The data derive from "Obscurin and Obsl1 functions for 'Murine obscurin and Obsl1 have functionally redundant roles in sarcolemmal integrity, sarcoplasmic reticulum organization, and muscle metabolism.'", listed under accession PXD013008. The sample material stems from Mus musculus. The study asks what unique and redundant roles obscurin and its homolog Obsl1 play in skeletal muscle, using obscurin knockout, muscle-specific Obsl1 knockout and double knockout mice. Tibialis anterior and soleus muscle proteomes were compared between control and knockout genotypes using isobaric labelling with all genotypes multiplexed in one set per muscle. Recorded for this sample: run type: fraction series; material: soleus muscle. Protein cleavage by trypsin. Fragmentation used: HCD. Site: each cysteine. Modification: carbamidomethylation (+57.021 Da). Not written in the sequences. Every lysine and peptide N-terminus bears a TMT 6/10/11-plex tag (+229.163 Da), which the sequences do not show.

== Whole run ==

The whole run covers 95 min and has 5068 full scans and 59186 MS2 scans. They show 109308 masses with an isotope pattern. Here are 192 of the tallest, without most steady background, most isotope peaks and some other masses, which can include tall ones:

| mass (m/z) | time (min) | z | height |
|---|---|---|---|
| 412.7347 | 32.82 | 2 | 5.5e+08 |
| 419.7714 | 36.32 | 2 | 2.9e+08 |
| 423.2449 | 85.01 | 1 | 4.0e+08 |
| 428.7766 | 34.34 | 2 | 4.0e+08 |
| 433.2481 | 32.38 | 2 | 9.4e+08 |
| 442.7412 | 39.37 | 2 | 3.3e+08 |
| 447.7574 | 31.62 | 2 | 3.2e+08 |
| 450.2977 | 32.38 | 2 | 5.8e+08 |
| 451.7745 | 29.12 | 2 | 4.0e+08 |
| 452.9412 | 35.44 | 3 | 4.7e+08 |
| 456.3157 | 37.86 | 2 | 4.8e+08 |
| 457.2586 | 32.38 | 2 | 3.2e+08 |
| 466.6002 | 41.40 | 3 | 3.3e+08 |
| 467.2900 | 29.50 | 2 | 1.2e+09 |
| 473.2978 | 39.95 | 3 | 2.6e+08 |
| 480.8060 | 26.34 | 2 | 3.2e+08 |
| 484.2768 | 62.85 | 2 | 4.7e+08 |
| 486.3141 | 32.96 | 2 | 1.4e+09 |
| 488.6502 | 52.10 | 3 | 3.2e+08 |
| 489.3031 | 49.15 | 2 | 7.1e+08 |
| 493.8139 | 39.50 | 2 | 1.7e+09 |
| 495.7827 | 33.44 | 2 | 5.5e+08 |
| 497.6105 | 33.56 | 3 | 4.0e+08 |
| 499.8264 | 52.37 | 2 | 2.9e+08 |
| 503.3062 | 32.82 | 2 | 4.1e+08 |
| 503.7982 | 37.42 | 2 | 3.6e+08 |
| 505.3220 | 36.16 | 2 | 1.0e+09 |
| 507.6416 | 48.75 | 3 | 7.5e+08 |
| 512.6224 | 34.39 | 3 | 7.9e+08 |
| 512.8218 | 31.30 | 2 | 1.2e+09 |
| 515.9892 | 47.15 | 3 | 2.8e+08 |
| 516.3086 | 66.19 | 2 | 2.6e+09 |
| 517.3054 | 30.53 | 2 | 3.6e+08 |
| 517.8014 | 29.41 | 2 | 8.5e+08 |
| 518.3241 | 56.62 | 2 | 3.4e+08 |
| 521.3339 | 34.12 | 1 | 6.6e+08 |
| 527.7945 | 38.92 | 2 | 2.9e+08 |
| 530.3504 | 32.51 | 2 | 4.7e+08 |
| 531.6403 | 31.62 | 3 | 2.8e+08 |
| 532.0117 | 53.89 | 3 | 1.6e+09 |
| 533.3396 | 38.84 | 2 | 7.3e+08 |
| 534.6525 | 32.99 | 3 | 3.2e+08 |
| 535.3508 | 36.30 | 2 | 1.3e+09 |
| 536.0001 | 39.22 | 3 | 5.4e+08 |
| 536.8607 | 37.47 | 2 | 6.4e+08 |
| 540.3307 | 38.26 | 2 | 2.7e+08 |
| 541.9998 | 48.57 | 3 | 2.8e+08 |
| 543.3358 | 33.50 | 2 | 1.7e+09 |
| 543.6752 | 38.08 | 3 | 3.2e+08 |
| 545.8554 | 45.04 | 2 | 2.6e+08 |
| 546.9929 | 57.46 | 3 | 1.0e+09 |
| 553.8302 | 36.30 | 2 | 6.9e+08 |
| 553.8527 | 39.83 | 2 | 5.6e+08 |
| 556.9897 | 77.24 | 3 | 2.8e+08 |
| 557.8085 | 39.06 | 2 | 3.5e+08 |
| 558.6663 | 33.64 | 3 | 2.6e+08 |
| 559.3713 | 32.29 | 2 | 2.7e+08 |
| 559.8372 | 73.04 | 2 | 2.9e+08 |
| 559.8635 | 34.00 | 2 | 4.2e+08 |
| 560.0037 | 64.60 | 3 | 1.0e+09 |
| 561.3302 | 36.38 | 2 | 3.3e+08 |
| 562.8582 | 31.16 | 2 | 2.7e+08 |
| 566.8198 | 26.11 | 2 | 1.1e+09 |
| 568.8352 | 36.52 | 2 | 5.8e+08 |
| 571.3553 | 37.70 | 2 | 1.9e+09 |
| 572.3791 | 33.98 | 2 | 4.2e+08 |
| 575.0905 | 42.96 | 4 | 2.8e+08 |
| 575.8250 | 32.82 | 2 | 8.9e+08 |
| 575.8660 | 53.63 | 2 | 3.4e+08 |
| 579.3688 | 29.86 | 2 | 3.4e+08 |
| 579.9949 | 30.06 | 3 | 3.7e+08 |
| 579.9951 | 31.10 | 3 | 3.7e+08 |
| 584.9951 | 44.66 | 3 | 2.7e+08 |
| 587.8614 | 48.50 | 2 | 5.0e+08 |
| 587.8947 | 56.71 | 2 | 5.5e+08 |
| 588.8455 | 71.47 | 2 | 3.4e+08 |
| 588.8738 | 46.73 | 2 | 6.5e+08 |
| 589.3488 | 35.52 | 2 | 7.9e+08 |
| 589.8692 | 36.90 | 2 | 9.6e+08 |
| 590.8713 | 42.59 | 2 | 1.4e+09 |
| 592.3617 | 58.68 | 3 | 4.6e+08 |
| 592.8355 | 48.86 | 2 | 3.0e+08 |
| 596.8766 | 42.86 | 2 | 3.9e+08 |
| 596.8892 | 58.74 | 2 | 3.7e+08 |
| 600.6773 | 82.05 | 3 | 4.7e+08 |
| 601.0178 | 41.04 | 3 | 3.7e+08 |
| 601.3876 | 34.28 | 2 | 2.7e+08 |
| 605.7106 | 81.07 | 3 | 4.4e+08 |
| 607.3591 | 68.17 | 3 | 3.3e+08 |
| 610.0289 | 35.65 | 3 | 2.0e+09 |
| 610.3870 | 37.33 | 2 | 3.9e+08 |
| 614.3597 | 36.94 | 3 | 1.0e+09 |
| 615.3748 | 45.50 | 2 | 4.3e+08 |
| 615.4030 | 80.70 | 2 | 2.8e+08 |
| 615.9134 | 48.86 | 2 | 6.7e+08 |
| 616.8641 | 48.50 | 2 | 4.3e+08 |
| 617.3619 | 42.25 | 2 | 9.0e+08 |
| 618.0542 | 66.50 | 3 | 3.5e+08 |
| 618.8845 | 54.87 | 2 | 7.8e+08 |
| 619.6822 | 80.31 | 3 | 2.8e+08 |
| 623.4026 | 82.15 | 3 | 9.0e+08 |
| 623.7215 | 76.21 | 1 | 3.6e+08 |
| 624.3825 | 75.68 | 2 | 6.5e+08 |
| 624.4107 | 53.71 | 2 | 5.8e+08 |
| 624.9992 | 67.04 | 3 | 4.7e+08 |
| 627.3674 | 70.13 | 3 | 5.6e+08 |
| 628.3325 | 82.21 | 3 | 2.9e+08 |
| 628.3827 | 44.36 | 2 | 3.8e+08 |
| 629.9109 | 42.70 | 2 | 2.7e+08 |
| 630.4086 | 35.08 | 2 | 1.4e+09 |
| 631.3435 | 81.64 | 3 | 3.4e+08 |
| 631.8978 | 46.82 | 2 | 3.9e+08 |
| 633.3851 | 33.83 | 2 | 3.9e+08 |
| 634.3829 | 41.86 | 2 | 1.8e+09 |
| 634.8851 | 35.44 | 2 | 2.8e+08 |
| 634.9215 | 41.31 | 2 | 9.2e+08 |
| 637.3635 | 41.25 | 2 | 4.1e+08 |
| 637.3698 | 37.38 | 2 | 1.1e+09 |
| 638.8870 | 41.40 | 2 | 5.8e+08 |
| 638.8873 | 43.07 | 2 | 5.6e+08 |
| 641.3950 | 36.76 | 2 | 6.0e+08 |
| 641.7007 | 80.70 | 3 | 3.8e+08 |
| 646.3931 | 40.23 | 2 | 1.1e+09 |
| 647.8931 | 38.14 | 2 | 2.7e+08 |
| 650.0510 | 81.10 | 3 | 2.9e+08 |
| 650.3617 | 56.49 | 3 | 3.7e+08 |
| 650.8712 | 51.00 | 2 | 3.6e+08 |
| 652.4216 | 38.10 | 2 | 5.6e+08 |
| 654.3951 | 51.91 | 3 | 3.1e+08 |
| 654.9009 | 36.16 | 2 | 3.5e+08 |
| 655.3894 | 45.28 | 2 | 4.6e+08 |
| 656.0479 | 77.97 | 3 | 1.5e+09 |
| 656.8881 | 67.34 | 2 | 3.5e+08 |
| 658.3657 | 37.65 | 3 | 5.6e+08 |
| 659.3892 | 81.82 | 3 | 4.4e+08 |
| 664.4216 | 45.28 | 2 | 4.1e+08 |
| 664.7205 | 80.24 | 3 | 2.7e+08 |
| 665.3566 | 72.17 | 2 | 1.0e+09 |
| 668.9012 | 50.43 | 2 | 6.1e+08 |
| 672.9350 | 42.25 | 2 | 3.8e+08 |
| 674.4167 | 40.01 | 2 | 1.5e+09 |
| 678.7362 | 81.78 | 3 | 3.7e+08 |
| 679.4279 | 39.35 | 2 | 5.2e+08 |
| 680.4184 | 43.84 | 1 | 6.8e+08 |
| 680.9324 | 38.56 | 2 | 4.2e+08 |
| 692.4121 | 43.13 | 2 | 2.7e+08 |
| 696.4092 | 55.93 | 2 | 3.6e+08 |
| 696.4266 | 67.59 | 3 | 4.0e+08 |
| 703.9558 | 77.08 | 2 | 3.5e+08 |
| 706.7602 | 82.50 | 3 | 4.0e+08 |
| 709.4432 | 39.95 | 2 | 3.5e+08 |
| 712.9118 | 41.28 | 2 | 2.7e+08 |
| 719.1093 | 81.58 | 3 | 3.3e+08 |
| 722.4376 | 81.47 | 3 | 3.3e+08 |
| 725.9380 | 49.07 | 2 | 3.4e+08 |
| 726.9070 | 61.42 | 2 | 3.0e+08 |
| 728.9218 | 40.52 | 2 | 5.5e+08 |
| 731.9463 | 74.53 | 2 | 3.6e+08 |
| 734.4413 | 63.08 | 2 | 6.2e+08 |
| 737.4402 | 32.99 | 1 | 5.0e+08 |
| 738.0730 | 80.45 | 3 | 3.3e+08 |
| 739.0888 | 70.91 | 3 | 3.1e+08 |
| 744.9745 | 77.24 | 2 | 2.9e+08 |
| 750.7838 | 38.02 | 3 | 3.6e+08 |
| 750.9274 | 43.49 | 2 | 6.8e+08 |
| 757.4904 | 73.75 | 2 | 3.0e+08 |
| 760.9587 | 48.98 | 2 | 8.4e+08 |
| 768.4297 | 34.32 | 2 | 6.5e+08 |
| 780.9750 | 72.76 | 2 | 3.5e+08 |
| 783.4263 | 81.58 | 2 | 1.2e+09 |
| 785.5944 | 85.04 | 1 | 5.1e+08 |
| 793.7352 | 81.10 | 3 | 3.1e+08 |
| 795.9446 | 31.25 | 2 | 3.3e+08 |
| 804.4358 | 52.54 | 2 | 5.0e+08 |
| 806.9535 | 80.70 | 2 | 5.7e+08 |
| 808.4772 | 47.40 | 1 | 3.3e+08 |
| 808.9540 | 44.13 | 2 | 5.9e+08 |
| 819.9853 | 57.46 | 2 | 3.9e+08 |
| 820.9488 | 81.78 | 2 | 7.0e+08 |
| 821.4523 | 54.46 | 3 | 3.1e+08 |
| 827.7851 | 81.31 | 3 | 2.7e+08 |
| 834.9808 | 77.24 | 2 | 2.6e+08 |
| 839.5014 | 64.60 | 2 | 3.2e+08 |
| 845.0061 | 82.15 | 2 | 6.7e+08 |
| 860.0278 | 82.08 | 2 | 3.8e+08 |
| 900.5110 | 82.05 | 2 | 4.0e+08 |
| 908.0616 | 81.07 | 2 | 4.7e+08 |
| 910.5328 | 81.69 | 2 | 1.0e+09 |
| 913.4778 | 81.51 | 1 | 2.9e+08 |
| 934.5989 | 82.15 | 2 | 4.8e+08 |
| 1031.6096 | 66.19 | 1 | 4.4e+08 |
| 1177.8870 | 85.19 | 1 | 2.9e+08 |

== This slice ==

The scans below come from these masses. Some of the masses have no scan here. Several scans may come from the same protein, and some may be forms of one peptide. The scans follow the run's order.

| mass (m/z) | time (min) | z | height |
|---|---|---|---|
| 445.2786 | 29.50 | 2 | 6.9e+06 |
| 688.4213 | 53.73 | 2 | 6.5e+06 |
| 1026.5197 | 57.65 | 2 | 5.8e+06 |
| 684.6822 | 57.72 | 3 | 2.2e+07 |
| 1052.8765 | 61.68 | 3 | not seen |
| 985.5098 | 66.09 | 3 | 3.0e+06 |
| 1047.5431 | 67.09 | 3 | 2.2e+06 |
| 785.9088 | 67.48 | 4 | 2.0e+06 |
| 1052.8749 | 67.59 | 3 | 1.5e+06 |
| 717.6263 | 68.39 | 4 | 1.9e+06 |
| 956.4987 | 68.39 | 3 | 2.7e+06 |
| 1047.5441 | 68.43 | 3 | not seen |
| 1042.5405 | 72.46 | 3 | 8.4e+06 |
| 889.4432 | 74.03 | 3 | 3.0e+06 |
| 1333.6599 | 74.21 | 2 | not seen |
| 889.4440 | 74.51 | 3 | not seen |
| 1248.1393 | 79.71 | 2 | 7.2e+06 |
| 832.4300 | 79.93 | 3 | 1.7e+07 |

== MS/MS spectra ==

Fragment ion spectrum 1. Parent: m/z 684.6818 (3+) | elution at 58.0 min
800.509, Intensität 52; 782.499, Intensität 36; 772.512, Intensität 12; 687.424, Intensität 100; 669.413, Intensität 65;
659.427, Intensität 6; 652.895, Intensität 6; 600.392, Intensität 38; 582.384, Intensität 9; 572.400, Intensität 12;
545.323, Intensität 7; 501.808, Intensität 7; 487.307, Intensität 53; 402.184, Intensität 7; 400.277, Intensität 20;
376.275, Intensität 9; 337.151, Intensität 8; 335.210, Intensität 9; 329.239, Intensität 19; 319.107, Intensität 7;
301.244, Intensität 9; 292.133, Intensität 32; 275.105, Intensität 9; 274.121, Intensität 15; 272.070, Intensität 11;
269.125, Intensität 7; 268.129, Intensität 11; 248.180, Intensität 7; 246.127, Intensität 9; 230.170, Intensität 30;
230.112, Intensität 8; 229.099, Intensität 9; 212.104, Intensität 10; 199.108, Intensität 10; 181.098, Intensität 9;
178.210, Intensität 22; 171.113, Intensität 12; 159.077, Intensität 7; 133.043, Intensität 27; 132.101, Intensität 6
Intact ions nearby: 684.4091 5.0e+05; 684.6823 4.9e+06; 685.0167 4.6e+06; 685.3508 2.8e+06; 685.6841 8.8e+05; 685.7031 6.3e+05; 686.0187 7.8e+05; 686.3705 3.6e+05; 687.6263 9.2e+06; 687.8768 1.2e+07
Fragment annotation: 132.101 -> y1 | 133.043 -> immonium C(cam) | 159.077 -> internal AS | 171.113 -> internal PT-CO | 181.098 -> internal PT-H2O | 199.108 -> internal PT | 212.104 -> internal TQ-H2O | 230.112 -> internal TQ | 230.170 -> cleaved tag | 274.121 -> y2-H2O | 292.133 -> y2 | 301.244 -> a1 | 319.107 -> internal SCA | 329.239 -> b1 | 400.277 -> b2 | 402.184 -> y3-H2O | 487.307 -> b3 | 572.400 -> a4 | 582.384 -> b4-H2O | 600.392 -> b4 | 659.427 -> a5 | 669.413 -> b5-H2O | 687.424 -> b5 | 772.512 -> a6 | 782.499 -> b6-H2O | 800.509 -> b6
Candidate sequences:
1) VASISLPTSCASAGTQCL | fairly confident, 90%
Source protein: Serine protease 1 (PRSS1, P00760, Bos taurus), a common contaminant

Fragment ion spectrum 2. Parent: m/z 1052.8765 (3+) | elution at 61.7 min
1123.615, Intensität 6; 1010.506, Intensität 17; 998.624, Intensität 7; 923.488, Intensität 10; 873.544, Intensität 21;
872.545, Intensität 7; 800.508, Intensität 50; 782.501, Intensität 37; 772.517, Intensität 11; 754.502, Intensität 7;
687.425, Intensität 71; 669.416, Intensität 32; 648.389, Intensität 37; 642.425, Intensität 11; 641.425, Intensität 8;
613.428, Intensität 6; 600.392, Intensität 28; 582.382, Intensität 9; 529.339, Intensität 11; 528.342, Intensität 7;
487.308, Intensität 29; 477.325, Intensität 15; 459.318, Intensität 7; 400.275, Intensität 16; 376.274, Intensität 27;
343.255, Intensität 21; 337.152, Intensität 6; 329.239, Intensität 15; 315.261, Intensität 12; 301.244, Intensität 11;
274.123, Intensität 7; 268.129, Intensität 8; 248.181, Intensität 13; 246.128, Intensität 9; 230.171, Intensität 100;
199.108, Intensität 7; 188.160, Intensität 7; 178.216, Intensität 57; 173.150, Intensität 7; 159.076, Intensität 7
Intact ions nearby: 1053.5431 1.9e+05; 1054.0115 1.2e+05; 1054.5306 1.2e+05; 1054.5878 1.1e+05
Compared with scan 1, this peptide measures about 1104.58 Da heavier. Recurring here: scan 1's b1, b2, b3, b4, b5 and b6.
Fragment annotation: 159.076 -> internal AS | 199.108 -> internal PT | 230.171 -> cleaved tag | 246.128 -> internal CL-CO | 274.123 -> internal CL | 301.244 -> a1 | 329.239 -> b1 | 376.274 -> y1 | 400.275 -> b2 | 459.318 -> a3 | 477.325 -> y2 | 487.308 -> b3 | 582.382 -> b4-H2O | 600.392 -> b4 | 648.389 -> y4 | 669.416 -> b5-H2O | 687.425 -> b5 | 772.517 -> a6 | 782.501 -> b6-H2O | 800.508 -> b6 | 923.488 -> y6 | 998.624 -> b8 | 1010.506 -> y7
Candidate sequences:
1) VASISLPTSCASAGTQCLISGW(diox)GNTK | fairly confident, 85%
2) another sequence or form | doubtful, 15%
Source protein: Serine protease 1 (PRSS1, P00760, Bos taurus), a common contaminant

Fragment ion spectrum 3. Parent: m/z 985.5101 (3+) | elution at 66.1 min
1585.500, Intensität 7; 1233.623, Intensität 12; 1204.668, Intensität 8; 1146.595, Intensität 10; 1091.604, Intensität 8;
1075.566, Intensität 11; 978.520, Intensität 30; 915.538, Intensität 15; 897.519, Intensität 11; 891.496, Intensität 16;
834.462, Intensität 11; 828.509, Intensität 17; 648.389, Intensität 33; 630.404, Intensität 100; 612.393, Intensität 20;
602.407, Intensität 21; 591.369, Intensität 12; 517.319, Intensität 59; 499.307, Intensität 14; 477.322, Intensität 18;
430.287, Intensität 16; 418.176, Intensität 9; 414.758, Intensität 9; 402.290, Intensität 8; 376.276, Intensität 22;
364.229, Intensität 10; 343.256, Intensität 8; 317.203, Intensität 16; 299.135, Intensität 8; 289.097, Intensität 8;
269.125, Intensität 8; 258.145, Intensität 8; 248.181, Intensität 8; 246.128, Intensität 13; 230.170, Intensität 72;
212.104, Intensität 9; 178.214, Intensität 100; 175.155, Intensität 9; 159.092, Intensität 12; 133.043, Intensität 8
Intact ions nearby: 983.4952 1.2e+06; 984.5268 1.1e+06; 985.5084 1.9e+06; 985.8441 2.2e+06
Compared with scan 2, the neutral mass is about 202.10 Da lighter. Shared peaks include that scan's y1, y2 and y4.
Fragment annotation: 133.043 -> immonium C(cam) | 159.092 -> immonium W | 230.170 -> cleaved tag | 258.145 -> internal ISG | 289.097 -> internal QC | 317.203 -> b1 | 376.276 -> y1 | 402.290 -> a2 | 430.287 -> b2 | 477.322 -> y2 | 499.307 -> b3-H2O | 517.319 -> b3 | 591.369 -> y3 | 602.407 -> a4 | 612.393 -> b4-H2O | 630.404 -> b4 | 648.389 -> y4 | 828.509 -> b6 | 834.462 -> y5 | 891.496 -> y6 | 897.519 -> b7-H2O | 915.538 -> b7 | 978.520 -> y7 | 1075.566 -> b8 | 1091.604 -> y8 | 1146.595 -> b9 | 1233.623 -> b10
Candidate sequences:
1) SISLPTSCASAGTQCLISGWGNTK | confident, 99%
Source protein: Serine protease 1 (PRSS1, P00760, Bos taurus), a common contaminant

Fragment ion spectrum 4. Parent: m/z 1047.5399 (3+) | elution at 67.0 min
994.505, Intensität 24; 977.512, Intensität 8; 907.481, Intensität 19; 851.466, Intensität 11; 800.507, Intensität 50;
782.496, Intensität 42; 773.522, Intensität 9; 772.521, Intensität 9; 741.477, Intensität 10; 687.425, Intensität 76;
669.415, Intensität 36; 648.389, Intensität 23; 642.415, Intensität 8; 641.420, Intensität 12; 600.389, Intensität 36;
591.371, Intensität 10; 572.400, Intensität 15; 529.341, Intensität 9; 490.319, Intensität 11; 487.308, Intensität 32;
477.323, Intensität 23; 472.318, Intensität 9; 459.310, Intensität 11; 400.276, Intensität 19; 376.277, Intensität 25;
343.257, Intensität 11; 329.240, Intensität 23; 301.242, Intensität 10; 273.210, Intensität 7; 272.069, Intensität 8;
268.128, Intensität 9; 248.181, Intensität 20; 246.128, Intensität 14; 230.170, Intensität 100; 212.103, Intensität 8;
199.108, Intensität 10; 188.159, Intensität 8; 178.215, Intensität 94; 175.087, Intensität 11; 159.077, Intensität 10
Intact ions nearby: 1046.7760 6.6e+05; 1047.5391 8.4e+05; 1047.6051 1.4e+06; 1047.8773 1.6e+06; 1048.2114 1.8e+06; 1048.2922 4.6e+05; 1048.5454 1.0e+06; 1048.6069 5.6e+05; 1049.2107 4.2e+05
Fragment annotation: 159.077 -> internal AS | 199.108 -> internal PT | 230.170 -> cleaved tag | 301.242 -> a1 | 329.240 -> b1 | 376.277 -> y1 | 400.276 -> b2 | 459.310 -> a3 | 477.323 -> y2 | 487.308 -> b3 | 572.400 -> a4 | 591.371 -> y3 | 600.389 -> b4 | 648.389 -> y4 | 669.415 -> b5-H2O | 687.425 -> b5 | 782.496 -> b6-H2O | 800.507 -> b6 | 907.481 -> y6 | 994.505 -> y7
Candidate sequences:
1) VASISLPTSCASAGTQCLISGW(ox)GNTK | tentative, 40%
2) another sequence or form | tentative, 60%
Source protein: Serine protease 1 (PRSS1, P00760, Bos taurus), a common contaminant, if the peptide is right

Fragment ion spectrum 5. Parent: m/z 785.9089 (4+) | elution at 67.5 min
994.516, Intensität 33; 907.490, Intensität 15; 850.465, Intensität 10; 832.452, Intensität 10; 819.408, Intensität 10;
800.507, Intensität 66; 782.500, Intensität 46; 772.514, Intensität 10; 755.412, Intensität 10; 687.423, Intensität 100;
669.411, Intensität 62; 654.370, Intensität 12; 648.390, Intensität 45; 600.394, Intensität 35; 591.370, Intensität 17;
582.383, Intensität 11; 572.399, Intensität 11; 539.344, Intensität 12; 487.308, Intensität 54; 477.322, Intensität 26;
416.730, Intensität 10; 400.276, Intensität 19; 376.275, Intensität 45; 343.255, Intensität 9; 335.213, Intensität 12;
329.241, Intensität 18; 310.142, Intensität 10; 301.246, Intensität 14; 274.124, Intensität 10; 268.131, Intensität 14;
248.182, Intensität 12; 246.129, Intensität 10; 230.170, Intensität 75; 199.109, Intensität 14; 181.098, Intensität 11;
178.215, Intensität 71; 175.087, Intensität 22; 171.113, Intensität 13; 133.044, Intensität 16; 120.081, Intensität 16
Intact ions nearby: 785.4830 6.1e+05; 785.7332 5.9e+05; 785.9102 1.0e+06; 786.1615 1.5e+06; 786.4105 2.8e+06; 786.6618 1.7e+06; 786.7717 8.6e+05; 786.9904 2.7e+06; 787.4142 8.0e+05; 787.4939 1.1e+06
Compared with scan 2, the neutral mass is about 16.00 Da lighter. The peaks in common include that scan's b2, b3, b4, b5, b6, y1, y2 and y4. Shifted by that mass: that scan's y6 to 907.490, y7 to 994.516.
Fragment annotation: 133.044 -> immonium C(cam) | 171.113 -> internal PT-CO | 181.098 -> internal PT-H2O | 199.109 -> internal PT | 230.170 -> cleaved tag | 246.129 -> internal CL-CO | 274.124 -> internal CL | 301.246 -> a1 | 329.241 -> b1 | 376.275 -> y1 | 400.276 -> b2 | 416.730 -> y5-H2O^2 | 477.322 -> y2 | 487.308 -> b3 | 572.399 -> a4 | 582.383 -> b4-H2O | 591.370 -> y3 | 600.394 -> b4 | 648.390 -> y4 | 669.411 -> b5-H2O | 687.423 -> b5 | 772.514 -> a6 | 782.500 -> b6-H2O | 800.507 -> b6 | 832.452 -> y5-H2O | 850.465 -> y5 | 907.490 -> y6 | 994.516 -> y7
Candidate sequences:
1) VASISLPTSCASAGTQCLISGW(ox)GNTK | fairly confident, 90%
Source protein: Serine protease 1 (PRSS1, P00760, Bos taurus), a common contaminant

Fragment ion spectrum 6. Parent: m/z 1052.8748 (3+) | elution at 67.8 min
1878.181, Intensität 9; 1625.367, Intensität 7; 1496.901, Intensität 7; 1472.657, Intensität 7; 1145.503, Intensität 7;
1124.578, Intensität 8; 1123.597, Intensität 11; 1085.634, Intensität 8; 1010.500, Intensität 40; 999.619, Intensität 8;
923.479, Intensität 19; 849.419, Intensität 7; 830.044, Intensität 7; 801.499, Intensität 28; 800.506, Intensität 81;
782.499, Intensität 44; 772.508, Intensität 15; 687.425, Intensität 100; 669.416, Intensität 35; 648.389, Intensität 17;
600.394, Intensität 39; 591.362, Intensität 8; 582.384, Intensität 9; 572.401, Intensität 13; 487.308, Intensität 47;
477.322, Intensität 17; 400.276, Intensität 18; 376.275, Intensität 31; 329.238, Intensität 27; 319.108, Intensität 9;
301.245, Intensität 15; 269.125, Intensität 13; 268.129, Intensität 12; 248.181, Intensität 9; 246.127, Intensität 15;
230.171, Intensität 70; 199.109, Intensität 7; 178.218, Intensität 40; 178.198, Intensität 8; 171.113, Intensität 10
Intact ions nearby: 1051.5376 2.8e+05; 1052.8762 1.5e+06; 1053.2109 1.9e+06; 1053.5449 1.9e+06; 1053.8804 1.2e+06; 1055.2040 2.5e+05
Same precursor as scan 2, but 6 min later. Shared peaks include that scan's b4, b5, b6, y1, y2, y4, y6 and y7.
Fragment annotation: 171.113 -> internal PT-CO | 199.109 -> internal PT | 230.171 -> cleaved tag | 301.245 -> a1 | 319.108 -> internal SCA | 329.238 -> b1 | 376.275 -> y1 | 400.276 -> b2 | 477.322 -> y2 | 487.308 -> b3 | 572.401 -> a4 | 582.384 -> b4-H2O | 591.362 -> y3 | 600.394 -> b4 | 648.389 -> y4 | 669.416 -> b5-H2O | 687.425 -> b5 | 772.508 -> a6 | 782.499 -> b6-H2O | 800.506 -> b6 | 923.479 -> y6 | 1010.500 -> y7 | 1085.634 -> b9 | 1123.597 -> y8
Candidate sequences:
1) VASISLPTSCASAGTQCLISGW(diox)GNTK | fairly confident, 90%
Source protein: Serine protease 1 (PRSS1, P00760, Bos taurus), a common contaminant

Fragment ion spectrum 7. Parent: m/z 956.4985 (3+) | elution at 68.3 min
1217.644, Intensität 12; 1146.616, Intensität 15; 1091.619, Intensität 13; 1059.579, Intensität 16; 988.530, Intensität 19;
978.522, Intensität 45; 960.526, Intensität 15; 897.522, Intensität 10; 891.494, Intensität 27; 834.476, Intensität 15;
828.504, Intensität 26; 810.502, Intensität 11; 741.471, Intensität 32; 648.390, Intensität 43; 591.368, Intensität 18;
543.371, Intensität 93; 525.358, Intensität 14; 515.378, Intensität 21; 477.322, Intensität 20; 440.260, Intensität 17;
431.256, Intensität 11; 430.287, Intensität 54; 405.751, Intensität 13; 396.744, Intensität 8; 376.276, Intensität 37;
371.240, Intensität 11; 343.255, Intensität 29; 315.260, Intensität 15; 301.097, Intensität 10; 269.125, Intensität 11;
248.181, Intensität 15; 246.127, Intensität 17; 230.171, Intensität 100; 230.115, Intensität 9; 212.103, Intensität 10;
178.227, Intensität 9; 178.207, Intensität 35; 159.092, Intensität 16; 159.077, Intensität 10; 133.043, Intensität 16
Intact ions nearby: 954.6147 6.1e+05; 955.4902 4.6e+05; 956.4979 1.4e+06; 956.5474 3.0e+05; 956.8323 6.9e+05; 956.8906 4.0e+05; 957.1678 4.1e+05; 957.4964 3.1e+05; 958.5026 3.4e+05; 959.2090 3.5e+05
Compared with scan 3, the neutral mass is about 87.03 Da lighter. Shared peaks include scan 3's y1, y2, y3, y4, y5, y6, y7 and y8. Shifted by that mass: scan 3's b2 to 343.255 (b1 here), b3 to 430.287 (b2 here), b4 to 543.371 (b3 here), b6 to 741.471 (b5 here), b7 to 828.504 (b6 here).
Fragment annotation: 133.043 -> immonium C(cam) | 159.077 -> internal AS | 159.092 -> immonium W | 212.103 -> internal TQ-H2O | 230.115 -> internal TQ | 230.171 -> cleaved tag | 315.260 -> a1 | 343.255 -> b1 | 376.276 -> y1 | 430.287 -> b2 | 477.322 -> y2 | 515.378 -> a3 | 525.358 -> b3-H2O | 543.371 -> b3 | 591.368 -> y3 | 648.390 -> y4 | 741.471 -> b5 | 810.502 -> b6-H2O | 828.504 -> b6 | 834.476 -> y5 | 891.494 -> y6 | 978.522 -> y7 | 988.530 -> b7 | 1059.579 -> b8 | 1091.619 -> y8 | 1146.616 -> b9 | 1217.644 -> b10
Candidate sequences:
1) ISLPTSCASAGTQCLISGWGNTK | confident, 99%
Source protein: Serine protease 1 (PRSS1, P00760, Bos taurus), a common contaminant

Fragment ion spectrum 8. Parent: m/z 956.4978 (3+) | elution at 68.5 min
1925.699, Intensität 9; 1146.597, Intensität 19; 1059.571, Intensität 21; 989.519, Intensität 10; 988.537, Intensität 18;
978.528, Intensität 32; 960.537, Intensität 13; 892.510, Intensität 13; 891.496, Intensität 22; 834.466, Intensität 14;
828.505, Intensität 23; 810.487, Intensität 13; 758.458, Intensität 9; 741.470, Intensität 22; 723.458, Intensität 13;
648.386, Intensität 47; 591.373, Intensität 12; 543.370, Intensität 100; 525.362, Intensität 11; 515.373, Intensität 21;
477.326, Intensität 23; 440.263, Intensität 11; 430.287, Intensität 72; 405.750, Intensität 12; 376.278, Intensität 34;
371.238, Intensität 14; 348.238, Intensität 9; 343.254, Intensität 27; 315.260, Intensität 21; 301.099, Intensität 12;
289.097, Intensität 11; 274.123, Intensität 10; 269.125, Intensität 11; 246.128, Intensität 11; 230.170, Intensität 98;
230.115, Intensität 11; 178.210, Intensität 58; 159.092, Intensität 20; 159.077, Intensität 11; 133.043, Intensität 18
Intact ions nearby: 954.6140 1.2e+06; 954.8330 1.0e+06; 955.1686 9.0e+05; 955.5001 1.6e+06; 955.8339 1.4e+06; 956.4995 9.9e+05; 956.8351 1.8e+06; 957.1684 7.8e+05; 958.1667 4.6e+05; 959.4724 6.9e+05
Same precursor as scan 7 and at about the same time. The peaks in common include that scan's b9, y1, y2, y3, y4, y5, y6 and y7.
Fragment annotation: 133.043 -> immonium C(cam) | 159.077 -> internal AS | 159.092 -> immonium W | 230.115 -> internal TQ | 230.170 -> cleaved tag | 246.128 -> internal CL-CO | 274.123 -> internal CL | 289.097 -> internal QC | 315.260 -> a1 | 343.254 -> b1 | 376.278 -> y1 | 430.287 -> b2 | 477.326 -> y2 | 515.373 -> a3 | 525.362 -> b3-H2O | 543.370 -> b3 | 591.373 -> y3 | 648.386 -> y4 | 723.458 -> b5-H2O | 741.470 -> b5 | 810.487 -> b6-H2O | 828.505 -> b6 | 834.466 -> y5 | 891.496 -> y6 | 960.537 -> a7 | 978.528 -> y7 | 988.537 -> b7 | 1059.571 -> b8 | 1146.597 -> b9
Candidate sequences:
1) ISLPTSCASAGTQCLISGWGNTK | confident, 99%
Source protein: Serine protease 1 (PRSS1, P00760, Bos taurus), a common contaminant

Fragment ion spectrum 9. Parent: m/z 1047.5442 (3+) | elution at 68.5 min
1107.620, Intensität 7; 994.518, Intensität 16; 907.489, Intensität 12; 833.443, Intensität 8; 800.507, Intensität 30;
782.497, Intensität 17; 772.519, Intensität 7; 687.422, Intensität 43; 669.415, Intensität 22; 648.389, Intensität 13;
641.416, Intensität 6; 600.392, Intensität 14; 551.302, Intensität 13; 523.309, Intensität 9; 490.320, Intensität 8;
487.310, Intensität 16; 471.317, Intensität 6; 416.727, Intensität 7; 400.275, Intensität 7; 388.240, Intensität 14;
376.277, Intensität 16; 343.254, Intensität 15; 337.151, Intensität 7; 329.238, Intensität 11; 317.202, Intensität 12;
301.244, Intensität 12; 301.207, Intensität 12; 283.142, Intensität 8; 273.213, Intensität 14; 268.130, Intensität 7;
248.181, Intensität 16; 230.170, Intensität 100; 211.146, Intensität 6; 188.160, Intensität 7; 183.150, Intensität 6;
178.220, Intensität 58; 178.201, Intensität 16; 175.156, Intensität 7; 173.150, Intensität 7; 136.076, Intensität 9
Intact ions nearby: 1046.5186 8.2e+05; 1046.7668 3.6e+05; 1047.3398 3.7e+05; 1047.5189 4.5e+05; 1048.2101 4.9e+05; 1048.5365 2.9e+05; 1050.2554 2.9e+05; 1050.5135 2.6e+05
Fragment annotation: 183.150 -> internal LP-CO | 211.146 -> internal LP | 230.170 -> cleaved tag | 301.244 -> a1 | 329.238 -> b1 | 376.277 -> y1 | 400.275 -> b2 | 416.727 -> y5-H2O^2 | 487.310 -> b3 | 600.392 -> b4 | 648.389 -> y4 | 669.415 -> b5-H2O | 687.422 -> b5 | 772.519 -> a6 | 782.497 -> b6-H2O | 800.507 -> b6 | 833.443 -> y5-NH3 | 907.489 -> y6 | 994.518 -> y7 | 1107.620 -> y8
Candidate sequences:
1) VASISLPTSCASAGTQCLISGW(ox)GNTK | tentative, 40%
2) another sequence or form | tentative, 60%
Source protein: Serine protease 1 (PRSS1, P00760, Bos taurus), a common contaminant, if the peptide is right

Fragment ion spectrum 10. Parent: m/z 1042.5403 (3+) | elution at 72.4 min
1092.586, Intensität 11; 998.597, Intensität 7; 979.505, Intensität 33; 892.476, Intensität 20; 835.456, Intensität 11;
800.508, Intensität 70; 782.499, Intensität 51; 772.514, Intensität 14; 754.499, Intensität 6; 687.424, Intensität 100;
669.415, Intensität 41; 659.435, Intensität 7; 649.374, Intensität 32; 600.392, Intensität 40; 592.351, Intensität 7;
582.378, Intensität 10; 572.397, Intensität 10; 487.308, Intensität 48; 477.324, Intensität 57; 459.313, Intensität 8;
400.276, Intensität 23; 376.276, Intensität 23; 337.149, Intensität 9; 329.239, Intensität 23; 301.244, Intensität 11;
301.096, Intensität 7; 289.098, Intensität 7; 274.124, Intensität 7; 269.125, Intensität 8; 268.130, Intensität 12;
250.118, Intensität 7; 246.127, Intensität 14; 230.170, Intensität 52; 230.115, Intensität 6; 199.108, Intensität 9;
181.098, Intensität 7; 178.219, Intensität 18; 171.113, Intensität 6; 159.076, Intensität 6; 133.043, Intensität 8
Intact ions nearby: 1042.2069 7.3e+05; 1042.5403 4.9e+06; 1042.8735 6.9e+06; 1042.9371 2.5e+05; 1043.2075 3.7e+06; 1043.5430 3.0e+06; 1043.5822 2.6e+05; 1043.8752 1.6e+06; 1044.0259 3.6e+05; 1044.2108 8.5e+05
Against scan 5, the neutral mass is about 15.01 Da lighter. The peaks in common include that scan's b1, b2, b3, b4, b5, b6, y1 and y2. Shifted by that mass: scan 5's y5 to 835.456, y6 to 892.476, y7 to 979.505.
Fragment annotation: 133.043 -> immonium C(cam) | 159.076 -> internal AS | 171.113 -> internal PT-CO | 181.098 -> internal PT-H2O | 199.108 -> internal PT | 230.115 -> internal TQ | 230.170 -> cleaved tag | 246.127 -> internal CL-CO | 274.124 -> internal CL | 289.098 -> internal QC | 301.244 -> a1 | 329.239 -> b1 | 376.276 -> y1 | 400.276 -> b2 | 459.313 -> a3 | 477.324 -> y2 | 487.308 -> b3 | 572.397 -> a4 | 582.378 -> b4-H2O | 592.351 -> y3 | 600.392 -> b4 | 649.374 -> y4 | 669.415 -> b5-H2O | 687.424 -> b5 | 772.514 -> a6 | 782.499 -> b6-H2O | 800.508 -> b6 | 835.456 -> y5 | 892.476 -> y6 | 979.505 -> y7 | 1092.586 -> y8
Candidate sequences:
1) VASISLPTSCASAGTQCLISGWGN(deam)TK | confident, 99%
Source protein: Serine protease 1 (PRSS1, P00760, Bos taurus), a common contaminant

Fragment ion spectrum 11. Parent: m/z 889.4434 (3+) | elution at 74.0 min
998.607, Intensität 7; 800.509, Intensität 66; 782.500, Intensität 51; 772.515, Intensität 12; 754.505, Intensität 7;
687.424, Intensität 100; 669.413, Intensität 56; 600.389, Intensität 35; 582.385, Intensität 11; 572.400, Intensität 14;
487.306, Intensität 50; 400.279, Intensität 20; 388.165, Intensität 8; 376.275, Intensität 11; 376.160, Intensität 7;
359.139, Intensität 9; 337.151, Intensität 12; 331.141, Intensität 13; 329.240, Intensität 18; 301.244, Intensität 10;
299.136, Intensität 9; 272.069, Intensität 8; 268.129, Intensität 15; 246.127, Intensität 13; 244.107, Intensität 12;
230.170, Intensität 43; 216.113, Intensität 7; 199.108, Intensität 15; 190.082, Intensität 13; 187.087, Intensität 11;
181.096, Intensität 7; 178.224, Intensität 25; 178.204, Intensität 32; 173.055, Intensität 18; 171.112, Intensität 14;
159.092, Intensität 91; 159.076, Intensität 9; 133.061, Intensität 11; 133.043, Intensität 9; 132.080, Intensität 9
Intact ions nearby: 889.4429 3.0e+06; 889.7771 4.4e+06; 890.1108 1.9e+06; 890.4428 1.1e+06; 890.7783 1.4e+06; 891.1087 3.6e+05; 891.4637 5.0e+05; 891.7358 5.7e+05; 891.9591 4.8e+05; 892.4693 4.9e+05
Relative to scan 1, this peptide measures about 614.28 Da heavier. Shared peaks include scan 1's b1, b2, b3, b4, b5 and b6.
Fragment annotation: 133.043 -> immonium C(cam) | 133.061 -> y1 | 159.076 -> internal AS | 159.092 -> immonium W | 171.112 -> internal PT-CO | 173.055 -> y2-NH3 | 181.096 -> internal PT-H2O | 190.082 -> y2 | 199.108 -> internal PT | 216.113 -> internal GW-CO | 230.170 -> cleaved tag | 244.107 -> internal GW | 301.244 -> a1 | 329.240 -> b1 | 331.141 -> internal SGW | 359.139 -> y3-NH3 | 376.160 -> y3 | 400.279 -> b2 | 487.306 -> b3 | 572.400 -> a4 | 582.385 -> b4-H2O | 600.389 -> b4 | 669.413 -> b5-H2O | 687.424 -> b5 | 772.515 -> a6 | 782.500 -> b6-H2O | 800.509 -> b6 | 998.607 -> b8
Candidate sequences:
1) VASISLPTSCASAGTQCLISGWGN | fairly confident, 90%
Source protein: Serine protease 1 (PRSS1, P00760, Bos taurus), a common contaminant

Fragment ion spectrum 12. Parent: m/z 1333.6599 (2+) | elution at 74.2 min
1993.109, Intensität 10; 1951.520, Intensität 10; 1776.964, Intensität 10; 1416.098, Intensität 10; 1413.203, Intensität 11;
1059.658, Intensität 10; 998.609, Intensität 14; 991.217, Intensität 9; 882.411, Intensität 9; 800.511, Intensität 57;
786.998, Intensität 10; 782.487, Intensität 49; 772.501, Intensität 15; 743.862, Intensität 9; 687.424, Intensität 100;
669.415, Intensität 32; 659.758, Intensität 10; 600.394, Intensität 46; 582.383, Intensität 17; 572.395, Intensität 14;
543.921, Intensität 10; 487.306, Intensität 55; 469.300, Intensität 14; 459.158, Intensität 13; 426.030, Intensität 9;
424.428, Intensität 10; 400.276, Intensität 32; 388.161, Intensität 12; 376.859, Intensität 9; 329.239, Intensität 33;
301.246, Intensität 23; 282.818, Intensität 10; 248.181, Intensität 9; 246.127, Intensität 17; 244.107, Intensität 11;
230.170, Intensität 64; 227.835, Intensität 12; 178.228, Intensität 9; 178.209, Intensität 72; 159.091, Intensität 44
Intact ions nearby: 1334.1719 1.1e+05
The same neutral mass as scan 11, in a different charge state and at about the same time. The peaks in common include scan 11's b1, b2, b3, b4, b5, b6 and b8.
Fragment annotation: 159.091 -> immonium W | 230.170 -> cleaved tag | 244.107 -> internal GW | 301.246 -> a1 | 329.239 -> b1 | 388.161 -> internal SGWG | 400.276 -> b2 | 469.300 -> b3-H2O | 487.306 -> b3 | 572.395 -> a4 | 582.383 -> b4-H2O | 600.394 -> b4 | 669.415 -> b5-H2O | 687.424 -> b5 | 800.511 -> b6 | 998.609 -> b8
Candidate sequences:
1) VASISLPTSCASAGTQCLISGWGN | fairly confident, 90%
Source protein: Serine protease 1 (PRSS1, P00760, Bos taurus), a common contaminant

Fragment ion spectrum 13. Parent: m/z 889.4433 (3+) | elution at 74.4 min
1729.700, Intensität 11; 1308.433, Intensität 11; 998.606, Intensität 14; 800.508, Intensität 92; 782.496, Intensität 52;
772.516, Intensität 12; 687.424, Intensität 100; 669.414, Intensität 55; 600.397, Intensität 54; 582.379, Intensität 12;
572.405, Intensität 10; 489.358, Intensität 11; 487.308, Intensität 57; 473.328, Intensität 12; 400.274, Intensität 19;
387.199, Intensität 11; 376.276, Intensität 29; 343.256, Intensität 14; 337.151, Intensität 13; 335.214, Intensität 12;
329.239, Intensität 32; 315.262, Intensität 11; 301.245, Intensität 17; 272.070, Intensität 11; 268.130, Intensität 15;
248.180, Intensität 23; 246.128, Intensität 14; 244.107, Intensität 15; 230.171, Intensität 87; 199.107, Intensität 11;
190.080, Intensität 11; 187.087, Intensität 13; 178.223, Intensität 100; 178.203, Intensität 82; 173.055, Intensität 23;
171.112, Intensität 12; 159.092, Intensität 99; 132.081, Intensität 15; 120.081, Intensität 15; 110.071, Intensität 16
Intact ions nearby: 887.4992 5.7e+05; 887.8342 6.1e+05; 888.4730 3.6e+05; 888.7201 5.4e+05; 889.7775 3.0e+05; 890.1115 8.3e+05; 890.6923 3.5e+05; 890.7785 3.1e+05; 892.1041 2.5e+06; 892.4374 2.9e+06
The same precursor as scan 11 and at about the same time. The peaks in common include that scan's b1, b2, b3, b4, b5, b6, b8 and y2.
Fragment annotation: 159.092 -> immonium W | 171.112 -> internal PT-CO | 173.055 -> y2-NH3 | 190.080 -> y2 | 199.107 -> internal PT | 230.171 -> cleaved tag | 244.107 -> internal GW | 301.245 -> a1 | 329.239 -> b1 | 400.274 -> b2 | 487.308 -> b3 | 582.379 -> b4-H2O | 600.397 -> b4 | 669.414 -> b5-H2O | 687.424 -> b5 | 772.516 -> a6 | 782.496 -> b6-H2O | 800.508 -> b6 | 998.606 -> b8
Candidate sequences:
1) VASISLPTSCASAGTQCLISGWGN | fairly confident, 90%
Source protein: Serine protease 1 (PRSS1, P00760, Bos taurus), a common contaminant

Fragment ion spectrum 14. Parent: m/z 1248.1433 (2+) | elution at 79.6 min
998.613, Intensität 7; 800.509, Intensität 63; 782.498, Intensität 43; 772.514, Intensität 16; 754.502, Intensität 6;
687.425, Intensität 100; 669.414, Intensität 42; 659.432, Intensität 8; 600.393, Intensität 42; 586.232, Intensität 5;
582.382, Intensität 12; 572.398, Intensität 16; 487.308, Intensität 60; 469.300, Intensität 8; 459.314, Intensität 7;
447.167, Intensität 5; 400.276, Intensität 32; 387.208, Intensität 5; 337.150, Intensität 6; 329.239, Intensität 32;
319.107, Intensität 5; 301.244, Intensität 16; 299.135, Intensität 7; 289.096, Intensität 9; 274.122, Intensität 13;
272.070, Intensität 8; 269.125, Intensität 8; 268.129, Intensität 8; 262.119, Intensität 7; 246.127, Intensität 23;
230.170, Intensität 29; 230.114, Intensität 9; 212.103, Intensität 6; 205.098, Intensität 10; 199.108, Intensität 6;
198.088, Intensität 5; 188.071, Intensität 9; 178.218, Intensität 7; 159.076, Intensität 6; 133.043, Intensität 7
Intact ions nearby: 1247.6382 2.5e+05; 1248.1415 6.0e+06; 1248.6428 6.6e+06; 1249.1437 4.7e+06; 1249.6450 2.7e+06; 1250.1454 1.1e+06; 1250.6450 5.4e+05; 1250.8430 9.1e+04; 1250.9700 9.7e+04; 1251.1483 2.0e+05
Compared with scan 12, this peptide measures about 171.03 Da lighter. Recurring here: scan 12's b1, b2, b3, b4, b5, b6 and b8.
Fragment annotation: 133.043 -> immonium C(cam) | 159.076 -> internal AS | 199.108 -> internal PT | 205.098 -> y1 | 212.103 -> internal TQ-H2O | 230.114 -> internal TQ | 230.170 -> cleaved tag | 246.127 -> internal CL-CO | 262.119 -> y2 | 274.122 -> internal CL | 289.096 -> internal QC | 301.244 -> a1 | 319.107 -> internal SCA | 329.239 -> b1 | 387.208 -> internal CLI | 400.276 -> b2 | 447.167 -> internal GTQC | 459.314 -> a3 | 469.300 -> b3-H2O | 487.308 -> b3 | 572.398 -> a4 | 582.382 -> b4-H2O | 600.393 -> b4 | 659.432 -> a5 | 669.414 -> b5-H2O | 687.425 -> b5 | 772.514 -> a6 | 782.498 -> b6-H2O | 800.509 -> b6 | 998.613 -> b8
Candidate sequences:
1) VASISLPTSCASAGTQCLISGW | fairly confident, 90%
Source protein: Serine protease 1 (PRSS1, P00760, Bos taurus), a common contaminant

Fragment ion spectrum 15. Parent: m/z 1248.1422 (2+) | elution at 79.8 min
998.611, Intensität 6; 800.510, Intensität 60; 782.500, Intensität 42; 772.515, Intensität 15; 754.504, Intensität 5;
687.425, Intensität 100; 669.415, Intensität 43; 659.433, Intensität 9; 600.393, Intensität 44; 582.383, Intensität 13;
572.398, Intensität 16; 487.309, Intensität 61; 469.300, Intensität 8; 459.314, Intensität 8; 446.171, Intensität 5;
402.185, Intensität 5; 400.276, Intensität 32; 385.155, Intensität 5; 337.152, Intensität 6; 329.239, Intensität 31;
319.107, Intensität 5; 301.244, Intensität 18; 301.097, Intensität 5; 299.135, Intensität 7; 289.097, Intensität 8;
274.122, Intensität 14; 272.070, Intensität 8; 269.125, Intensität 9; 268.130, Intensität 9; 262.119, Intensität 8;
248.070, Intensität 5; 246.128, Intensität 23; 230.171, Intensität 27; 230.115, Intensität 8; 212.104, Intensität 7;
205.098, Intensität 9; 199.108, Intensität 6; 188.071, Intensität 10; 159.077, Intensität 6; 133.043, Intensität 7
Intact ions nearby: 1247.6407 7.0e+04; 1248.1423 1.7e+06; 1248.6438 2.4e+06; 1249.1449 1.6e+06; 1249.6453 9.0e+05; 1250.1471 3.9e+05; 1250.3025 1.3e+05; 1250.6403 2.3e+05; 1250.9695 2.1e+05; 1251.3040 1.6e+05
The same precursor as scan 14 and at about the same time. Recurring here: that scan's b2, b3, b4, b5, b6, b8, y1 and y2.
Fragment annotation: 133.043 -> immonium C(cam) | 159.077 -> internal AS | 199.108 -> internal PT | 205.098 -> y1 | 212.104 -> internal TQ-H2O | 230.115 -> internal TQ | 230.171 -> cleaved tag | 246.128 -> internal CL-CO | 248.070 -> internal SC | 262.119 -> y2 | 274.122 -> internal CL | 289.097 -> internal QC | 301.097 -> internal SCA-H2O | 301.244 -> a1 | 319.107 -> internal SCA | 329.239 -> b1 | 400.276 -> b2 | 446.171 -> internal PTSC | 459.314 -> a3 | 469.300 -> b3-H2O | 487.309 -> b3 | 572.398 -> a4 | 582.383 -> b4-H2O | 600.393 -> b4 | 659.433 -> a5 | 669.415 -> b5-H2O | 687.425 -> b5 | 772.515 -> a6 | 782.500 -> b6-H2O | 800.510 -> b6 | 998.611 -> b8
Candidate sequences:
1) VASISLPTSCASAGTQCLISGW | fairly confident, 90%
Source protein: Serine protease 1 (PRSS1, P00760, Bos taurus), a common contaminant

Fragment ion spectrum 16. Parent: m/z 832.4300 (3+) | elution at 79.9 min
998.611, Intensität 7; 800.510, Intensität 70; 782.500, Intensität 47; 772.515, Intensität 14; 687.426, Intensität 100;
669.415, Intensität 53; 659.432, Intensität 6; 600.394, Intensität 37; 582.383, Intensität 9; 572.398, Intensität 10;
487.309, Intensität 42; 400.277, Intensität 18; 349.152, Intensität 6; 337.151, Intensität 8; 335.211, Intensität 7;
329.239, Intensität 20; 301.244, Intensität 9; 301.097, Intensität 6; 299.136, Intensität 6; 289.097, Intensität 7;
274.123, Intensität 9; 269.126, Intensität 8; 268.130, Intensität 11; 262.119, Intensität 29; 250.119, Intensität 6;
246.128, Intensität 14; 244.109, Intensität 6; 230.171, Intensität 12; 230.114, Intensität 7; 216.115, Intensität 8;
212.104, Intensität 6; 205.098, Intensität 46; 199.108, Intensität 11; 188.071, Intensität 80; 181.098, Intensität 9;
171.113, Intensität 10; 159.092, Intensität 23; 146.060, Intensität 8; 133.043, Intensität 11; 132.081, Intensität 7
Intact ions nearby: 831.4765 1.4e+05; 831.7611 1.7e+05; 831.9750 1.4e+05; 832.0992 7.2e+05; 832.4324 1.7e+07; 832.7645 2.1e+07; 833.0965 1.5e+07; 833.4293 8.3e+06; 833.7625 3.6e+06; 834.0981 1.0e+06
Same neutral mass as scan 15, at another charge and at about the same time. The peaks in common include that scan's b2, b3, b4, b5, b6, b8, y1 and y2.
Fragment annotation: 133.043 -> immonium C(cam) | 159.092 -> immonium W | 171.113 -> internal PT-CO | 181.098 -> internal PT-H2O | 199.108 -> internal PT | 205.098 -> y1 | 212.104 -> internal TQ-H2O | 230.114 -> internal TQ | 230.171 -> cleaved tag | 244.109 -> y2-H2O | 246.128 -> internal CL-CO | 262.119 -> y2 | 274.123 -> internal CL | 289.097 -> internal QC | 301.244 -> a1 | 329.239 -> b1 | 349.152 -> y3 | 400.277 -> b2 | 487.309 -> b3 | 572.398 -> a4 | 582.383 -> b4-H2O | 600.394 -> b4 | 659.432 -> a5 | 669.415 -> b5-H2O | 687.426 -> b5 | 772.515 -> a6 | 782.500 -> b6-H2O | 800.510 -> b6 | 998.611 -> b8
Candidate sequences:
1) VASISLPTSCASAGTQCLISGW | fairly confident, 90%
Source protein: Serine protease 1 (PRSS1, P00760, Bos taurus), a common contaminant

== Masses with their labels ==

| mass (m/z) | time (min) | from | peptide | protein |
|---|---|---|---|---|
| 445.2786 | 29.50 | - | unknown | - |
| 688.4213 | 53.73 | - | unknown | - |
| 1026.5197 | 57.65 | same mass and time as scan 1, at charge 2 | VASISLPTSCASAGTQCL | PRSS1 of Bos taurus, a contaminant |
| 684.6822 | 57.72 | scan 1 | VASISLPTSCASAGTQCL | PRSS1 of Bos taurus, a contaminant |
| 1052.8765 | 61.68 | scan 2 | VASISLPTSCASAGTQCLISGW(diox)GNTK | PRSS1 of Bos taurus, a contaminant |
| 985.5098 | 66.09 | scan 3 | SISLPTSCASAGTQCLISGWGNTK | PRSS1 of Bos taurus, a contaminant |
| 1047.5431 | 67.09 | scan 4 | VASISLPTSCASAGTQCLISGW(ox)GNTK (only a guess) | PRSS1 of Bos taurus, a contaminant, if the peptide is right |
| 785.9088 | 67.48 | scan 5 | VASISLPTSCASAGTQCLISGW(ox)GNTK | PRSS1 of Bos taurus, a contaminant |
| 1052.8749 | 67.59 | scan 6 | VASISLPTSCASAGTQCLISGW(diox)GNTK | PRSS1 of Bos taurus, a contaminant |
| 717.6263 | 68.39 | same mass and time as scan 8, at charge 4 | ISLPTSCASAGTQCLISGWGNTK | PRSS1 of Bos taurus, a contaminant |
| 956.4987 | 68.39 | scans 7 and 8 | ISLPTSCASAGTQCLISGWGNTK | PRSS1 of Bos taurus, a contaminant |
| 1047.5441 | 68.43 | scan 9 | VASISLPTSCASAGTQCLISGW(ox)GNTK (only a guess) | PRSS1 of Bos taurus, a contaminant, if the peptide is right |
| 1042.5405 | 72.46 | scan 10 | VASISLPTSCASAGTQCLISGWGN(deam)TK | PRSS1 of Bos taurus, a contaminant |
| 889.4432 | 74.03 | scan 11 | VASISLPTSCASAGTQCLISGWGN | PRSS1 of Bos taurus, a contaminant |
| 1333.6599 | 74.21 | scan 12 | VASISLPTSCASAGTQCLISGWGN | PRSS1 of Bos taurus, a contaminant |
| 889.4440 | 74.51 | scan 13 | VASISLPTSCASAGTQCLISGWGN | PRSS1 of Bos taurus, a contaminant |
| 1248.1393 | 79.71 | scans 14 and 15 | VASISLPTSCASAGTQCLISGW | PRSS1 of Bos taurus, a contaminant |
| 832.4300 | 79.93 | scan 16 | VASISLPTSCASAGTQCLISGW | PRSS1 of Bos taurus, a contaminant |

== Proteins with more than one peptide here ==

- Scans 1, 2, 3, 5, 6, 7, 8, 10, 11, 12, 13, 14, 15 and 16: 6 peptides of Serine protease 1 (PRSS1, P00760, Bos taurus), a common contaminant. These scans cover residues 123-148 of its 246 residues. Scans 4 and 9 may belong here too.